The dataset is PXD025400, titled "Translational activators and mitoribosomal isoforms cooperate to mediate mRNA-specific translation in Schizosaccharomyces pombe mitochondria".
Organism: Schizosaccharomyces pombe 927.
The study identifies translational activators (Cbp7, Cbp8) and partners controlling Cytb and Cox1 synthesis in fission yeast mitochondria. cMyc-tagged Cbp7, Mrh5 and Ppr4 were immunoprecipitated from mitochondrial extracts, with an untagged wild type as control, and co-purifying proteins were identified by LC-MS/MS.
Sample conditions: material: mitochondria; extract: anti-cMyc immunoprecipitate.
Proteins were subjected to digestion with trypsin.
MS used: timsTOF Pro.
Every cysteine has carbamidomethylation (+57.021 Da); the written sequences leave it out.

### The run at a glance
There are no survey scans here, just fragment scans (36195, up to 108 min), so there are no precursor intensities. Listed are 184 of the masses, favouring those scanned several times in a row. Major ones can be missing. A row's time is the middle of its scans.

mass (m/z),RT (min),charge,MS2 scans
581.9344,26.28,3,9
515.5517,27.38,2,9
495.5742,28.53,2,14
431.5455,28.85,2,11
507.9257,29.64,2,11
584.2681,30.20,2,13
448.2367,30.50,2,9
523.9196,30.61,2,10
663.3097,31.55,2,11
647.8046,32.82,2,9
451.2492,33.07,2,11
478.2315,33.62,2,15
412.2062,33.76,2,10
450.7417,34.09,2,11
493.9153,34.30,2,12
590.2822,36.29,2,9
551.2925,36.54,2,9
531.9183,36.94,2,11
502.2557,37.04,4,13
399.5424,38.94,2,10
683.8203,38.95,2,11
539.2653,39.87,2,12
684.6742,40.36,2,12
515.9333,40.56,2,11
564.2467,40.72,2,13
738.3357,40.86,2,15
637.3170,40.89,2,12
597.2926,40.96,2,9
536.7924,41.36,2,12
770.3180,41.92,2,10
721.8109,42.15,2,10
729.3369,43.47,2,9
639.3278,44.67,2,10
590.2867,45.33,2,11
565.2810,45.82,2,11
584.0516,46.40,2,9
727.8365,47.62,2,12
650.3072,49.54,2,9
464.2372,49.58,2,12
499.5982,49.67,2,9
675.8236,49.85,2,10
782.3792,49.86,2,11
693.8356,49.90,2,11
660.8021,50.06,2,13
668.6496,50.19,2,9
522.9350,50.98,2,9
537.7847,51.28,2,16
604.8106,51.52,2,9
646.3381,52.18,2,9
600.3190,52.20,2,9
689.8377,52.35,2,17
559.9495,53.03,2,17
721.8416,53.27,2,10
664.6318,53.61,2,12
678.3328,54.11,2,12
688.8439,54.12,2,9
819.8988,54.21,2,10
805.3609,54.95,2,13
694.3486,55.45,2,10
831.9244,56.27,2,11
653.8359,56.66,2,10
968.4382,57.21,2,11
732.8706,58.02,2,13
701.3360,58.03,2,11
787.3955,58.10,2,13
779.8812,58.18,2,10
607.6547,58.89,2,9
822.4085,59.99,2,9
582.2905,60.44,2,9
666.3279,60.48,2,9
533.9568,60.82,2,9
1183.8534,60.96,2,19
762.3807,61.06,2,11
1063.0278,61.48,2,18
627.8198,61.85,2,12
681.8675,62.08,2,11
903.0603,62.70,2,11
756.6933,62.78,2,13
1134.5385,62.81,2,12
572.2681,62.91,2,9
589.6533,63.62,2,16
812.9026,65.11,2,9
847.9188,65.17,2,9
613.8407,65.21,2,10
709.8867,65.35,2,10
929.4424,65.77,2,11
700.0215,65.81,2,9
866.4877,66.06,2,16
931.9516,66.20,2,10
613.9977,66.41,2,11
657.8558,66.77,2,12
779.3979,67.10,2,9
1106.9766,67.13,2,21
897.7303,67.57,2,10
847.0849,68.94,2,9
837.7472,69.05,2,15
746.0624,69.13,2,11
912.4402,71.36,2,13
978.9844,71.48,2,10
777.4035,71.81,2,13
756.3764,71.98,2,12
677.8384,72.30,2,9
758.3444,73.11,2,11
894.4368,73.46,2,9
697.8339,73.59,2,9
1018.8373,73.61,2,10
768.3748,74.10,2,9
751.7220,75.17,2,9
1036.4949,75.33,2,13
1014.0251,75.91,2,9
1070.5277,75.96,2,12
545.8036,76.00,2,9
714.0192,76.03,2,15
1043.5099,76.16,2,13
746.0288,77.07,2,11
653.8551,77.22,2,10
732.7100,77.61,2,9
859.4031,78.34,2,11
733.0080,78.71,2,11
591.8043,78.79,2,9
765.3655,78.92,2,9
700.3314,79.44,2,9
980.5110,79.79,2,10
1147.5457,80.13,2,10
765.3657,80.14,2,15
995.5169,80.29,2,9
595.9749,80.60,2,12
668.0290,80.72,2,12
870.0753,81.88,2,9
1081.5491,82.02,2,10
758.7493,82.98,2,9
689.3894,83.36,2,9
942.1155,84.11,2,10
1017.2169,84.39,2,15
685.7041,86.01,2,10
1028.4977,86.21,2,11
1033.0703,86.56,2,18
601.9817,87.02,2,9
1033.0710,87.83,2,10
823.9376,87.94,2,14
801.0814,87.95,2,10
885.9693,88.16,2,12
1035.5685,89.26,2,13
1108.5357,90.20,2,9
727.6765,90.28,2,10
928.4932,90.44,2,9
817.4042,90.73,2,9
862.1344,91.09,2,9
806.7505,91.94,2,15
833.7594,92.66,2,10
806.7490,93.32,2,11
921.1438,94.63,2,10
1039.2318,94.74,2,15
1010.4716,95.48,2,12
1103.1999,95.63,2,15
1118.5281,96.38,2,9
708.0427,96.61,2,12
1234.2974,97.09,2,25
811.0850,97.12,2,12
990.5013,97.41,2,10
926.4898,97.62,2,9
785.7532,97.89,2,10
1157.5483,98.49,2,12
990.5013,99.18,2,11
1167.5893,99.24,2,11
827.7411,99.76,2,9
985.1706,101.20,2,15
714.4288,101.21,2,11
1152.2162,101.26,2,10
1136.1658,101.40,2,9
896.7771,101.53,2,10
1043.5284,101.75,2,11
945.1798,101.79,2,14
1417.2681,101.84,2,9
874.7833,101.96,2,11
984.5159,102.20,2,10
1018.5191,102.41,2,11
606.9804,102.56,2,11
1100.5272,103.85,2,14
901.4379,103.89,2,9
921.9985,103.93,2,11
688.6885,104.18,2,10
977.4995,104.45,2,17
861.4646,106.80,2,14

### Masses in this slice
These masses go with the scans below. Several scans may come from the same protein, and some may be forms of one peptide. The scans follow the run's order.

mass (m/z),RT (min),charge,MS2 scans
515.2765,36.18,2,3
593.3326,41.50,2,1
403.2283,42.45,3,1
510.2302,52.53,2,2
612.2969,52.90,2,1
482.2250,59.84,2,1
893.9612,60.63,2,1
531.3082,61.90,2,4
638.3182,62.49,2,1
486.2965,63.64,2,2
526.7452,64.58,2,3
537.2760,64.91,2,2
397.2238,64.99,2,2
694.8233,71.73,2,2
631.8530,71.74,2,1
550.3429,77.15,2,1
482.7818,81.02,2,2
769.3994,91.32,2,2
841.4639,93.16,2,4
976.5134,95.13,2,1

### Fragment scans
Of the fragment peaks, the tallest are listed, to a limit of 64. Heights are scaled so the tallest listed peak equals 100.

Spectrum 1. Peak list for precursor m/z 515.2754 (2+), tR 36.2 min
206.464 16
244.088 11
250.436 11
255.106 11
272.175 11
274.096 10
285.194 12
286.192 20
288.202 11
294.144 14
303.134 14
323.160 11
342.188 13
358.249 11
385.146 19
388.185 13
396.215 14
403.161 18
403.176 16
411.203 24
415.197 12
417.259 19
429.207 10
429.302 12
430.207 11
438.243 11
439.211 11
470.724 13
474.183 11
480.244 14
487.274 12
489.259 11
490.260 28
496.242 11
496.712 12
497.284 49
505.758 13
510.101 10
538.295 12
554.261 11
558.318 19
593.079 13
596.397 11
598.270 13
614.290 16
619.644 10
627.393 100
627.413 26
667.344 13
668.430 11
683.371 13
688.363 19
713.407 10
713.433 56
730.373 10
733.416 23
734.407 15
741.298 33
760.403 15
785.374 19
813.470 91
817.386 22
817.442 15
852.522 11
What it could be: {"SEWLPNKR": "90%"}
Labelled peaks: y2-NH3 (286.19); b3-H2O (385.15); b3 (403.16); y3 (417.26); y4-NH3 (497.28); y5 (627.39); y6 (813.47)

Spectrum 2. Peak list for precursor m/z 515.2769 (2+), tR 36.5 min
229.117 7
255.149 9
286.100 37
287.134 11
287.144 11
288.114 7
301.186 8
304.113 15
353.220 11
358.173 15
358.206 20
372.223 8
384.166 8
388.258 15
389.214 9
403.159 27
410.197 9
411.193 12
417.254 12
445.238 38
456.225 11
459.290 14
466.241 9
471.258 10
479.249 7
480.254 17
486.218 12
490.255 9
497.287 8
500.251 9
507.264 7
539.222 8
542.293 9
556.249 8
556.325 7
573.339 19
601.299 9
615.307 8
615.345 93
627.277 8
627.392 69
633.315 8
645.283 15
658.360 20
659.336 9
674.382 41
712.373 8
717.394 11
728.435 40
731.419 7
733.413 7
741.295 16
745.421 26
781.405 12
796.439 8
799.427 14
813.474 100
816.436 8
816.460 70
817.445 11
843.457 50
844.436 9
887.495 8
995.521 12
Same precursor as scan 1 and at about the same time. The peaks in common include that scan's b3, y3, y5 and y6.
What it could be: {"SEWLPNKR": "85%", "other": "15%"}
Labelled peaks: b3 (403.16); y3 (417.25); y4-NH3 (497.29); y5 (627.39); y6-NH3 (796.44); y6 (813.47)
Likely also present: STDLVASGPGK, charge 2, m/z 516.27; its peaks: y3 (301.19); b3 (304.11); y4 (358.21); y5 (445.24); y7 (615.35); y8 (728.44); y9 (843.46)

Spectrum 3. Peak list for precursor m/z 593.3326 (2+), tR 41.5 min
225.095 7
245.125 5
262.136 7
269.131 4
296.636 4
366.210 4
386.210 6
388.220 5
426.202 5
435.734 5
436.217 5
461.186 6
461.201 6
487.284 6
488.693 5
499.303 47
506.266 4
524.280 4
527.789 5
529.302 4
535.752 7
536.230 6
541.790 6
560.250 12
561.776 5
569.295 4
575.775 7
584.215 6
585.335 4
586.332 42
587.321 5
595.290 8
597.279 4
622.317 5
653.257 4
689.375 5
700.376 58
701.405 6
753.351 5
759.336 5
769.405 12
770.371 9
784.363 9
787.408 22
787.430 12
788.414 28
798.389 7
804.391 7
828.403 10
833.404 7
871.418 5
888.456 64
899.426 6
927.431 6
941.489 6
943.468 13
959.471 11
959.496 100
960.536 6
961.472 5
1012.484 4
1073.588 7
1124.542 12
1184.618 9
What it could be: {"LLATSNSPQVR": "99%"}
Labelled peaks: y8-NH3++ (436.22); y4 (499.30); y10-H2O++ (527.79); y5 (586.33); y6 (700.38); y7-H2O (769.41); y7 (787.41); y8 (888.46); y9-H2O (941.49); y9 (959.50)

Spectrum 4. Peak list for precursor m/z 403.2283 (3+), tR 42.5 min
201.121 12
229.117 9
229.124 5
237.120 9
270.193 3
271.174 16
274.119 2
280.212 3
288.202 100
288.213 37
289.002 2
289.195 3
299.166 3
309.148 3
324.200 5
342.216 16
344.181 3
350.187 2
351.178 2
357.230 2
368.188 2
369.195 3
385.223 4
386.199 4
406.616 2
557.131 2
What it could be: unidentified

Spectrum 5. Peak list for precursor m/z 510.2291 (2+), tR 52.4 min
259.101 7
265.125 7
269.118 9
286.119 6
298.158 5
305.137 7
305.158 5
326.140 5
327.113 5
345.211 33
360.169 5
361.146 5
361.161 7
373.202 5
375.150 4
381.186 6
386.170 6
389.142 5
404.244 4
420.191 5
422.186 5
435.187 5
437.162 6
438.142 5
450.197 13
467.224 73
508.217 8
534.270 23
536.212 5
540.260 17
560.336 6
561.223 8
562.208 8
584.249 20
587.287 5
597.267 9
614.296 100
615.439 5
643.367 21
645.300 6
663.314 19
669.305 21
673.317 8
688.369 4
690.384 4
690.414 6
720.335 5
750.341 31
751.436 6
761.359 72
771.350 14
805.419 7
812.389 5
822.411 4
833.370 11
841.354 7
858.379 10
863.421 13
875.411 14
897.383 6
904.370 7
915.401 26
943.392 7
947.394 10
What it could be: {"SGNFFYER": "99%"}
Labelled peaks: b3 (259.10); y5++ (381.19); b4-NH3 (389.14); y3-NH3 (450.20); y3 (467.22); b5-NH3 (536.21); y4-NH3 (597.27); y4 (614.30); y5 (761.36); y6-NH3 (858.38); y6 (875.41); y7-NH3 (915.40)

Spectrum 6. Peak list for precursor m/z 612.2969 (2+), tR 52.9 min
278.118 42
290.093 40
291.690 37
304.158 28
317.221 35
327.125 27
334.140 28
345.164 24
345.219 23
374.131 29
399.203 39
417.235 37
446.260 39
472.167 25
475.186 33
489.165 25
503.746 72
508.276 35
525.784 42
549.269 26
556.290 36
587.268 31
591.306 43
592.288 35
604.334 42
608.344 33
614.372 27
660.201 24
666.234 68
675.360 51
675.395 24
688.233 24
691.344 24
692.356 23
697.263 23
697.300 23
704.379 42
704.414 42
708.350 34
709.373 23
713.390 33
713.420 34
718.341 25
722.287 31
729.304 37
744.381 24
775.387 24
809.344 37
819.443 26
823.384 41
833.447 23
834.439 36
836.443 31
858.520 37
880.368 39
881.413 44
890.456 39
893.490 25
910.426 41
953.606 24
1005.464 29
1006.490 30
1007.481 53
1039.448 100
What it could be: {"LAESDDFEAVK": "90%"}
Labelled peaks: y3 (317.22); y4 (446.26); y6 (708.35); y7 (823.38); y8 (910.43); y9 (1039.45)

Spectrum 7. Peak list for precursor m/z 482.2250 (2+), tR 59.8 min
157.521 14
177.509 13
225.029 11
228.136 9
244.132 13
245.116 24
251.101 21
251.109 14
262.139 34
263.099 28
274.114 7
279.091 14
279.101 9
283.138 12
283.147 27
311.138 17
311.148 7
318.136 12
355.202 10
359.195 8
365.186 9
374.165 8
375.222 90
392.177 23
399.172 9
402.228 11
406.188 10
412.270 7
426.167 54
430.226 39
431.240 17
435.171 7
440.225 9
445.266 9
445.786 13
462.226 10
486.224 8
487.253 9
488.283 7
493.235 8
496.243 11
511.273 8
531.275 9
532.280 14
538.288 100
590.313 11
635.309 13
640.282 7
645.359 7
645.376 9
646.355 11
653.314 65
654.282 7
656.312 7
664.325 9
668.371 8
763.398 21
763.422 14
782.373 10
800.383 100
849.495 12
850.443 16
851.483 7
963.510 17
What it could be: {"YFDYLDK": "99%"}
Labelled peaks: y2-H2O (244.13); y2-NH3 (245.12); y2 (262.14); a2 (283.15); b2 (311.14); y3 (375.22); y6-NH3++ (392.18); b3 (426.17); y4 (538.29); y5-H2O (635.31); y5 (653.31); y6-H2O (782.37); y6 (800.38)

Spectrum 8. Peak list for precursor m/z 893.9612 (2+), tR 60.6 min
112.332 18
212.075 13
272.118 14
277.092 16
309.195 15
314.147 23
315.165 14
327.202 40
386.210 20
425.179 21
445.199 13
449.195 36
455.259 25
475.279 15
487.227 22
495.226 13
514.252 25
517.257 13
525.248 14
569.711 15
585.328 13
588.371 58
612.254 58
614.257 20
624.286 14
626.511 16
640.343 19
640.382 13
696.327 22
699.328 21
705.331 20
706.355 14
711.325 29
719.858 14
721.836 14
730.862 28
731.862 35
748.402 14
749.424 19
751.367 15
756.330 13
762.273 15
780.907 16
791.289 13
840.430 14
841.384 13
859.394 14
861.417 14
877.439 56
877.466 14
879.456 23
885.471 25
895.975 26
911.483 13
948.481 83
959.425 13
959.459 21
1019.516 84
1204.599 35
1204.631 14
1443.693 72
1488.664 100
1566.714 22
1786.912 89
What it could be: {"NLVQQGQAAECLNTIK": "99%"}
Labelled peaks: b3-H2O (309.20); internal QQG (314.15); b3 (327.20); b4 (455.26); y5 (588.37); b6 (640.34); y13++ (730.86); y6 (748.40); b7-NH3 (751.37); y7 (877.44); y8 (948.48); y9 (1019.52); y11 (1204.60); y13-NH3 (1443.69); p (1786.91)

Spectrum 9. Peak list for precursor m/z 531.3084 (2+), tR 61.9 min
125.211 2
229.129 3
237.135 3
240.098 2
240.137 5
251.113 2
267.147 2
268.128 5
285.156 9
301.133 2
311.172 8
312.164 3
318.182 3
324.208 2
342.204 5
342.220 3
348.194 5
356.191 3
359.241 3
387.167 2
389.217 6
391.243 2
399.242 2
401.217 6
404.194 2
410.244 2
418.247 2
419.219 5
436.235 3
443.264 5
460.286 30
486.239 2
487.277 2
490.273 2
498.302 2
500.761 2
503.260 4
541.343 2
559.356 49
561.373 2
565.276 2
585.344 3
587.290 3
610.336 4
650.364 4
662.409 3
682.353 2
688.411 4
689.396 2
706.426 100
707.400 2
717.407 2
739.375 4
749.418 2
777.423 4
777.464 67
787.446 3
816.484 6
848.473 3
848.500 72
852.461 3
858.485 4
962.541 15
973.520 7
What it could be: {"VNAAFVTLAR": "99%"}
Labelled peaks: y2-NH3 (229.13); b3-H2O (267.15); b3-NH3 (268.13); b3 (285.16); internal AFV (318.18); internal FVT (348.19); b4 (356.19); y3 (359.24); internal AAFV (389.22); internal NAAF (404.19); y4-NH3 (443.26); y4 (460.29); b5-NH3 (486.24); b5 (503.26); y5-H2O (541.34); y5 (559.36); y6-H2O (688.41); y6-NH3 (689.40); y6 (706.43); y7 (777.46); y8 (848.50); y9 (962.54)

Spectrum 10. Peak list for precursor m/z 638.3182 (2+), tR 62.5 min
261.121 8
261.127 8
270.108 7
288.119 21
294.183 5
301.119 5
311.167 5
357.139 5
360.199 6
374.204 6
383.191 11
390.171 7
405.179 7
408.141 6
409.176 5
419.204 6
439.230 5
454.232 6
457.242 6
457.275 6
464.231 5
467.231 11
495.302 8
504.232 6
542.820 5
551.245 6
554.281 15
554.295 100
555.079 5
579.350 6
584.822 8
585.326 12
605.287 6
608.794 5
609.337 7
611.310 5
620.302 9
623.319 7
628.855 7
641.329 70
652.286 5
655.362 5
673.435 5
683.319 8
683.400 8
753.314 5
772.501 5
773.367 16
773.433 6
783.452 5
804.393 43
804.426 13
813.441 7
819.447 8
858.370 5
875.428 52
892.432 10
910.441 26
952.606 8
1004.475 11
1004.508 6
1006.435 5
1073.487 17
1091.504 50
What it could be: {"ALSEAYSPYFK": "99%"}
Labelled peaks: internal SEA-H2O (270.11); internal SEA (288.12); y2 (294.18); b4-H2O (383.19); y3-H2O (439.23); b5-H2O (454.23); y3 (457.24); y4 (554.30); y5-H2O (623.32); y5 (641.33); y6 (804.39); y7 (875.43); y8 (1004.48); y9-H2O (1073.49); y9 (1091.50)

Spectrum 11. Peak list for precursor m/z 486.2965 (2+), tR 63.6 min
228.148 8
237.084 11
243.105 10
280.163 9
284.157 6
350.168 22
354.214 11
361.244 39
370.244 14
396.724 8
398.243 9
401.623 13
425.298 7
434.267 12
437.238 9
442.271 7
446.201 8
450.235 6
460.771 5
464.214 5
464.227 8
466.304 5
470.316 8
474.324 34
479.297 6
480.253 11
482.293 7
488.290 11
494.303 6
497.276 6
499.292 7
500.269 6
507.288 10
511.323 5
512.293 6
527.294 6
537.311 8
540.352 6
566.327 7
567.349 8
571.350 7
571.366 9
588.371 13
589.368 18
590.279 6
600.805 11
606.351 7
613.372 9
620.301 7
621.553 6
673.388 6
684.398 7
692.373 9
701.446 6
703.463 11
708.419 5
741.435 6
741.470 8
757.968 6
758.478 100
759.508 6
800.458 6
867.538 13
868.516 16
What it could be: {"NVGLNILTK": "99%"}
Labelled peaks: y3 (361.24); y4 (474.32); b5-H2O (480.25); y5-NH3 (571.35); y5 (588.37); y6 (701.45); y7 (758.48)

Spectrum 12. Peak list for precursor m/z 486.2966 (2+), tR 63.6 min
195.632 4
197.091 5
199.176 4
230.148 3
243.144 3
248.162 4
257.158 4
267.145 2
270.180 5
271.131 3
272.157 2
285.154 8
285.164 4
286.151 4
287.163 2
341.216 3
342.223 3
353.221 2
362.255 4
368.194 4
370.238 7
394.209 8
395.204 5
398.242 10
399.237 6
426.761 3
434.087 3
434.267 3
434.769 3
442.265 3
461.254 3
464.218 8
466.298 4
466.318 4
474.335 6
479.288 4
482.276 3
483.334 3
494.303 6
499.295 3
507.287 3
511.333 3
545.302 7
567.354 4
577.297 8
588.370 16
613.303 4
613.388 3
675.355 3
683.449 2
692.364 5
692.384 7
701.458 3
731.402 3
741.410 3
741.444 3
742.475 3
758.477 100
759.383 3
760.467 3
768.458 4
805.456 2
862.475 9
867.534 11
Same precursor as scan 11 and at about the same time. Shared peaks include that scan's y4, y5, y6 and y7.
What it could be: {"NVGLNILTK": "99%"}
Labelled peaks: b2-NH3 (197.09); y2-H2O (230.15); a3 (243.14); y2 (248.16); internal VGL (270.18); y6-H2O++ (342.22); internal GLNI (398.24); internal NILT (442.27); y4 (474.34); y5 (588.37); y6-H2O (683.45); y6 (701.46); y7-NH3 (741.44); y7 (758.48)

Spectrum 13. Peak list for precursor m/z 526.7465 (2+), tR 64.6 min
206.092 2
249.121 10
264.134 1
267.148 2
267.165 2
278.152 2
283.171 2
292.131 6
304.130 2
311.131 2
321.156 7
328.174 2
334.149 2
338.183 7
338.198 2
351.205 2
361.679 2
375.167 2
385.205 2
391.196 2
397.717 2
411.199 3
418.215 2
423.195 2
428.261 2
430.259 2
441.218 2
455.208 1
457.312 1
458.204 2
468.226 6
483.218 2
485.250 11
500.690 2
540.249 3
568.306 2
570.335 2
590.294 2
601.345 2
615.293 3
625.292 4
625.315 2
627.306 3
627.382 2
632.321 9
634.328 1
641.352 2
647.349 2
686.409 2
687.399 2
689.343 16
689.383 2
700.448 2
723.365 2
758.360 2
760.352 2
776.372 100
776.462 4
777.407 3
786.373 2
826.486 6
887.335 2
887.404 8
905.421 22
What it could be: {"FESGFFYR": "99%"}
Labelled peaks: a2 (249.12); internal SGF (292.13); y2-NH3 (321.16); y2 (338.18); y3-NH3 (468.23); y3 (485.25); y4-NH3 (615.29); y4 (632.32); y5 (689.34); y6-H2O (758.36); y6 (776.37); y7-H2O (887.40); y7 (905.42)

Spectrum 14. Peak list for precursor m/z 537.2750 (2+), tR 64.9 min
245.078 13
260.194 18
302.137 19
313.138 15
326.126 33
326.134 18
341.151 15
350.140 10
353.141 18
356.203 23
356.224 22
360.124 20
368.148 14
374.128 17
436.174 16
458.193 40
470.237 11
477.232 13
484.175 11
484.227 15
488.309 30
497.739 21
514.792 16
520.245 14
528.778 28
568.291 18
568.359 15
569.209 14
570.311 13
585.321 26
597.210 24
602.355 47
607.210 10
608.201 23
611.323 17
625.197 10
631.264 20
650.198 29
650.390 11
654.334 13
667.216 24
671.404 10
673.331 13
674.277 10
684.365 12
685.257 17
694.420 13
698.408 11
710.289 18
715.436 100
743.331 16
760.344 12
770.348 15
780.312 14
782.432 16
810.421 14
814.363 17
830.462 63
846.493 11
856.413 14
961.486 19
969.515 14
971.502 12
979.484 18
What it could be: {"NEDLNDLLK": "99%"}
Labelled peaks: y2 (260.19); y4 (488.31); y5-NH3 (585.32); y5 (602.36); y6-NH3 (698.41); y6 (715.44); b7 (814.36); y7 (830.46)

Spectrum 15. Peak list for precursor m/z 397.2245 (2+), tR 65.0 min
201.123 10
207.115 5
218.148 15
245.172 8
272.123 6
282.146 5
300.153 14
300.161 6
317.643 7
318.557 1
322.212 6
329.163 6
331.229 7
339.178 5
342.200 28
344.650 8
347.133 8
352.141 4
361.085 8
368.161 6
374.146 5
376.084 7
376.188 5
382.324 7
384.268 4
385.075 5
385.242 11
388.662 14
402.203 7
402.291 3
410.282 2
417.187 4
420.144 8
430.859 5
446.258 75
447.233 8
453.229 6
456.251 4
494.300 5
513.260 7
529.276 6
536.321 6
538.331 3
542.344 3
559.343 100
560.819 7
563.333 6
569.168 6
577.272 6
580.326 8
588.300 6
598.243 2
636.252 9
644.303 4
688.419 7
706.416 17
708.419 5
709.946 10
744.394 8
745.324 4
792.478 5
What it could be: {"SFLDLAK": "90%"}
Labelled peaks: y2-NH3 (201.12); a2 (207.12); y2 (218.15); internal DLA (300.15); y3 (331.23); internal LDL (342.20); y4 (446.26); y5 (559.34); y6 (706.42)

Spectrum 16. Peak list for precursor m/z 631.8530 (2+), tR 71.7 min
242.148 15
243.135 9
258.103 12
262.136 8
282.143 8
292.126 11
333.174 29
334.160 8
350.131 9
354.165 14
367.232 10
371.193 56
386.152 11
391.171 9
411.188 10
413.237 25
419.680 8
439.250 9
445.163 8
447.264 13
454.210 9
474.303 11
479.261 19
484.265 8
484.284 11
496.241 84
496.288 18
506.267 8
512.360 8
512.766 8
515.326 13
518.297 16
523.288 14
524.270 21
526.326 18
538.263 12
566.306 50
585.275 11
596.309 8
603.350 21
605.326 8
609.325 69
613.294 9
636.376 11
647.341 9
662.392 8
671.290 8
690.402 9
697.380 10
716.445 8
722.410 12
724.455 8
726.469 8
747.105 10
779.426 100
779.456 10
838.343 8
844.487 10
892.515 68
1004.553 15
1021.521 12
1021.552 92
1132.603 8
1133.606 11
What it could be: {"LQELGILYADK": "99%"}
Labelled peaks: b2 (242.15); internal EL (243.14); y2 (262.14); y3 (333.17); b3-NH3 (354.17); b3 (371.19); internal ELGI (413.24); internal GILY (447.26); b4 (484.28); y4 (496.24); b5-H2O (523.29); b5-NH3 (524.27); y10-H2O++ (566.31); y5 (609.33); b6-H2O (636.38); y6 (722.41); y7 (779.43); y8 (892.52); y9 (1021.55); y10-NH3 (1132.60); y10-NH3 M+1 (1133.61)

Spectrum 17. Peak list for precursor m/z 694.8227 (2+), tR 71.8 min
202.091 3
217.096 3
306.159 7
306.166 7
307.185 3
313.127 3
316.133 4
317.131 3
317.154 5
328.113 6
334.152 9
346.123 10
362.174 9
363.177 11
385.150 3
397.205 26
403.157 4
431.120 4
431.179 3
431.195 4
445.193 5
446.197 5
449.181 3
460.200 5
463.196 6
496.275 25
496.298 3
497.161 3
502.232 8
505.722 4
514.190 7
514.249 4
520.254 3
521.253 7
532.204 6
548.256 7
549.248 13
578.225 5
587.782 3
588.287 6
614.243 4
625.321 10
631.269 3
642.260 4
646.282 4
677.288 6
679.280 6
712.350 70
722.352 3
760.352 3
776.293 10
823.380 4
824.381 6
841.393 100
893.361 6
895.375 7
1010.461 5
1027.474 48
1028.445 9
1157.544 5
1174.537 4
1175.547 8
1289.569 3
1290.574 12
What it could be: {"VDFWESEVYSK": "99%"}
Labelled peaks: internal FW-CO (306.16); internal ESE-H2O (328.11); internal FW (334.15); internal ESE (346.12); b3 (362.17); y3 (397.21); internal ESEV (445.19); internal DFW (449.18); internal FWE (463.20); y4 (496.28); y8-NH3++ (505.72); y8++ (514.25); a4 (520.25); internal WESE (532.20); b4 (548.26); internal DFWE (578.23); y9++ (587.78); y5 (625.32); b5 (677.29); y6 (712.35); y7-H2O (823.38); y7-NH3 (824.38); y7 (841.39); b7 (893.36); y8-NH3 (1010.46); y8 (1027.47); y9 (1174.54); y10 (1289.57)

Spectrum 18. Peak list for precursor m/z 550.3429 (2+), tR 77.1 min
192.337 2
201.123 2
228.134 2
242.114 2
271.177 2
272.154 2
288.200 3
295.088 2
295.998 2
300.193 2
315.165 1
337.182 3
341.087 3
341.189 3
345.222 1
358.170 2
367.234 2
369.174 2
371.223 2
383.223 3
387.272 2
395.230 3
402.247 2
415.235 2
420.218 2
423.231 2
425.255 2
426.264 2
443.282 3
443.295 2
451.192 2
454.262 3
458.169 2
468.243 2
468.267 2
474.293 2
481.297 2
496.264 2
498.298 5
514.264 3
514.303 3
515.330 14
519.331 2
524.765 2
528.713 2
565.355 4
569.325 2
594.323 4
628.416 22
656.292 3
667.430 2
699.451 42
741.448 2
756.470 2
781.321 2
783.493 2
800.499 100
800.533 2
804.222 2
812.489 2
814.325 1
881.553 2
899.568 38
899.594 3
What it could be: {"SLVTALQVIR": "99%"}
Labelled peaks: b2 (201.12); internal QV (228.13); y2-NH3 (271.18); y2 (288.20); b3 (300.19); y3 (387.27); b5-H2O (454.26); y4 (515.33); y5 (628.42); y6 (699.45); y7 (800.50); b8 (812.49); y8-H2O (881.55); y8 (899.57)

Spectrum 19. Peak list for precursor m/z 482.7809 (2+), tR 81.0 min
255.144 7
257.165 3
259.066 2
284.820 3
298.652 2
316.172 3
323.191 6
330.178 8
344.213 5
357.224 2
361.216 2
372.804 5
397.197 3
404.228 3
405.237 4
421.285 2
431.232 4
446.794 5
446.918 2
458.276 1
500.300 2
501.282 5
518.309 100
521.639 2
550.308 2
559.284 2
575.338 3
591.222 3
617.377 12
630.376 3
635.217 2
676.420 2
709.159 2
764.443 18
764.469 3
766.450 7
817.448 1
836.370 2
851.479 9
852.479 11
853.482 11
What it could be: {"LSFVPFVR": "99%"}
Labelled peaks: y2-NH3 (257.17); b3-H2O (330.18); y3-NH3 (404.23); internal SFVP (431.23); y4-H2O (500.30); y4-NH3 (501.28); y4 (518.31); y5 (617.38); y6 (764.44); y7 (851.48)

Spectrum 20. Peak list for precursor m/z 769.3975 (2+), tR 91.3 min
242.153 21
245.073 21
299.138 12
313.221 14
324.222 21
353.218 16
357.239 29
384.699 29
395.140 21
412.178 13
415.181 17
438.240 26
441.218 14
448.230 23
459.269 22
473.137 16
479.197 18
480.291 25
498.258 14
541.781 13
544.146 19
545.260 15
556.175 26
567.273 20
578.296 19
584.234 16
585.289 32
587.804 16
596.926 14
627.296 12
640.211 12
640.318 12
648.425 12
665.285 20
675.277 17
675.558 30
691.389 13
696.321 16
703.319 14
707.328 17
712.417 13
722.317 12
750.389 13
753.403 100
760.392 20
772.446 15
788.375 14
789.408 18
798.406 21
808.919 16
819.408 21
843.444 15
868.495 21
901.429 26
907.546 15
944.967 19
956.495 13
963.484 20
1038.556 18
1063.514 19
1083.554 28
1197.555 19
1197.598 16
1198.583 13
What it could be: {"GIAVDESLICSFVK": "99%"}
Labelled peaks: b3 (242.15); internal CSF (395.14); b5-H2O (438.24); y4 (480.29); y9++ (541.78); b6-H2O (567.27); b6 (585.29); y5 (640.32); y6 (753.40); p-H2O++ (760.39); y10 (1197.60)

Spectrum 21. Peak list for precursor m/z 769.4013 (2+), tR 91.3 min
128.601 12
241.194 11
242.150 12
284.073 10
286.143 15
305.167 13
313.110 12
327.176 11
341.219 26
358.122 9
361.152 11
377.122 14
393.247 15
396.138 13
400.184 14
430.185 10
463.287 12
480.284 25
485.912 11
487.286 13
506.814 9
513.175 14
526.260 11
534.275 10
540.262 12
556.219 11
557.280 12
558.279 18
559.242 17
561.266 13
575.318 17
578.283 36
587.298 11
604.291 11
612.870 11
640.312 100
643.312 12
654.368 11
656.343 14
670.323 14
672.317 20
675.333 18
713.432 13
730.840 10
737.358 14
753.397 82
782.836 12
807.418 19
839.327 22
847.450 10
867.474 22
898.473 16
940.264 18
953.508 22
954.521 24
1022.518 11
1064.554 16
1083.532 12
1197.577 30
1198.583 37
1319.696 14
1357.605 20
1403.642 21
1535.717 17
The same precursor as scan 20 and at about the same time. The peaks in common include that scan's b3, y4, y5, y6 and y10.
What it could be: {"GIAVDESLICSFVK": "99%"}
Labelled peaks: b3 (242.15); b4 (341.22); internal ICS (361.15); y3 (393.25); y4 (480.28); y5 (640.31); b7 (672.32); y12-H2O++ (675.33); y6 (753.40); b9 (898.47); y8 (953.51); y9-H2O (1064.55); y10 (1197.58); y10 M+1 (1198.58)

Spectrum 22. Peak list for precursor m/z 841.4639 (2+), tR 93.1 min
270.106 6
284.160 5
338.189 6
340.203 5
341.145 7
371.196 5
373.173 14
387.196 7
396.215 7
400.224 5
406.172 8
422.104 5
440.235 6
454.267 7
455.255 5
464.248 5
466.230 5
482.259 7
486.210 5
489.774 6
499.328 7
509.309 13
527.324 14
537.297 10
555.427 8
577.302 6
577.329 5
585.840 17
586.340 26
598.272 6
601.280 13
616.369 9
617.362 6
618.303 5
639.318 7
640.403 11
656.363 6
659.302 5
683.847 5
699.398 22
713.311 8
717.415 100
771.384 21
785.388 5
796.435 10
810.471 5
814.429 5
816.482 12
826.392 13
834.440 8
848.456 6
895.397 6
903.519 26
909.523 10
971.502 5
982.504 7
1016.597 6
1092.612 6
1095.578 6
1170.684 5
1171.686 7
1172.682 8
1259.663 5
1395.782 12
What it could be: not identified

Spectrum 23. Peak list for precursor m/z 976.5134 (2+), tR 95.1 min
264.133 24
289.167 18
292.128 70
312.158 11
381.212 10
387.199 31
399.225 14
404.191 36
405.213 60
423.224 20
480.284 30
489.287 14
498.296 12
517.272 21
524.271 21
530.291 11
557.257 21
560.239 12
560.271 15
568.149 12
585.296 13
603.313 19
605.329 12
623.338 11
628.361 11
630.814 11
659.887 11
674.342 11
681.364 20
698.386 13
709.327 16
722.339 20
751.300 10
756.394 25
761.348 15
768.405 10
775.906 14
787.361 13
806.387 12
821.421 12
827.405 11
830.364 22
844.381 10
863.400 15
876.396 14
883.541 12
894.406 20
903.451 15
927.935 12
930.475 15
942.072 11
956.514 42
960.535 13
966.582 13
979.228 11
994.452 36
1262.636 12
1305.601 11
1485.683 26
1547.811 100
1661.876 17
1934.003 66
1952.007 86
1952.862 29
What it could be: {"QYIPTISVFEGSLIDNR": "85%", "other": "15%"}
Labelled peaks: a2 (264.13); b2 (292.13); b3-H2O (387.20); internal PTIS (399.23); y3 (404.19); b3 (405.21); internal PTISV (498.30); y4 (517.27); b5-H2O (585.30); b5 (603.31); b6-H2O (698.39); y7-H2O (756.39); y8 (903.45); y14 (1547.81); p (1952.01)

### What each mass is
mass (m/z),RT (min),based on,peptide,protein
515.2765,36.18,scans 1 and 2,SEWLPNKR,omh1
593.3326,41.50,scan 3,LLATSNSPQVR,ppr2
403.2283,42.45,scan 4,unlabelled,-
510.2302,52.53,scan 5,SGNFFYER,omh1
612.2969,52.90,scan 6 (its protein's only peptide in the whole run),LAESDDFEAVK,vps45 (rests on one peptide)
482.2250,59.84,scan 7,YFDYLDK,omh1
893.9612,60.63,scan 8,NLVQQGQAAECLNTIK,ppr2
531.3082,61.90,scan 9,VNAAFVTLAR,omh1
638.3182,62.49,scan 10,ALSEAYSPYFK,SPAC6B12.04c
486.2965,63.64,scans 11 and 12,NVGLNILTK,ppr2
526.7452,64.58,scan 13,FESGFFYR,omh1
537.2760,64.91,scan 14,NEDLNDLLK,omh1
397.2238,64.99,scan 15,SFLDLAK,ppr2
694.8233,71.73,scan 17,VDFWESEVYSK,omh1
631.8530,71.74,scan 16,LQELGILYADK,omh1
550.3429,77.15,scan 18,SLVTALQVIR,ppr2
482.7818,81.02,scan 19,LSFVPFVR,SPAC6B12.04c
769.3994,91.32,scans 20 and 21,GIAVDESLICSFVK,ppr2
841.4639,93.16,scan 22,unlabelled,-
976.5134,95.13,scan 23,QYIPTISVFEGSLIDNR,omh1

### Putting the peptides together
- Scans 1, 2, 5, 7, 9, 13, 14, 16, 17 and 23: 9 peptides of O-glycoside alpha-1,2-mannosyltransferase omh1 (omh1, O60160). These scans cover residues 29-45, 62-88, 157-167, 176-183 and 283-308 of its 390 residues.
- Scans 3, 8, 11, 12, 15, 18, 20 and 21: 6 peptides of Pentatricopeptide repeat-containing protein 2, mitochondrial (ppr2, O60142). These scans cover residues 266-299, 327-336, 370-385 and 417-423 of its 432 residues.
- Scans 10 and 19: 2 peptides of Uncharacterized aminotransferase C6B12.04c (SPAC6B12.04c, O14209). These scans cover residues 78-88 and 222-229 of its 421 residues.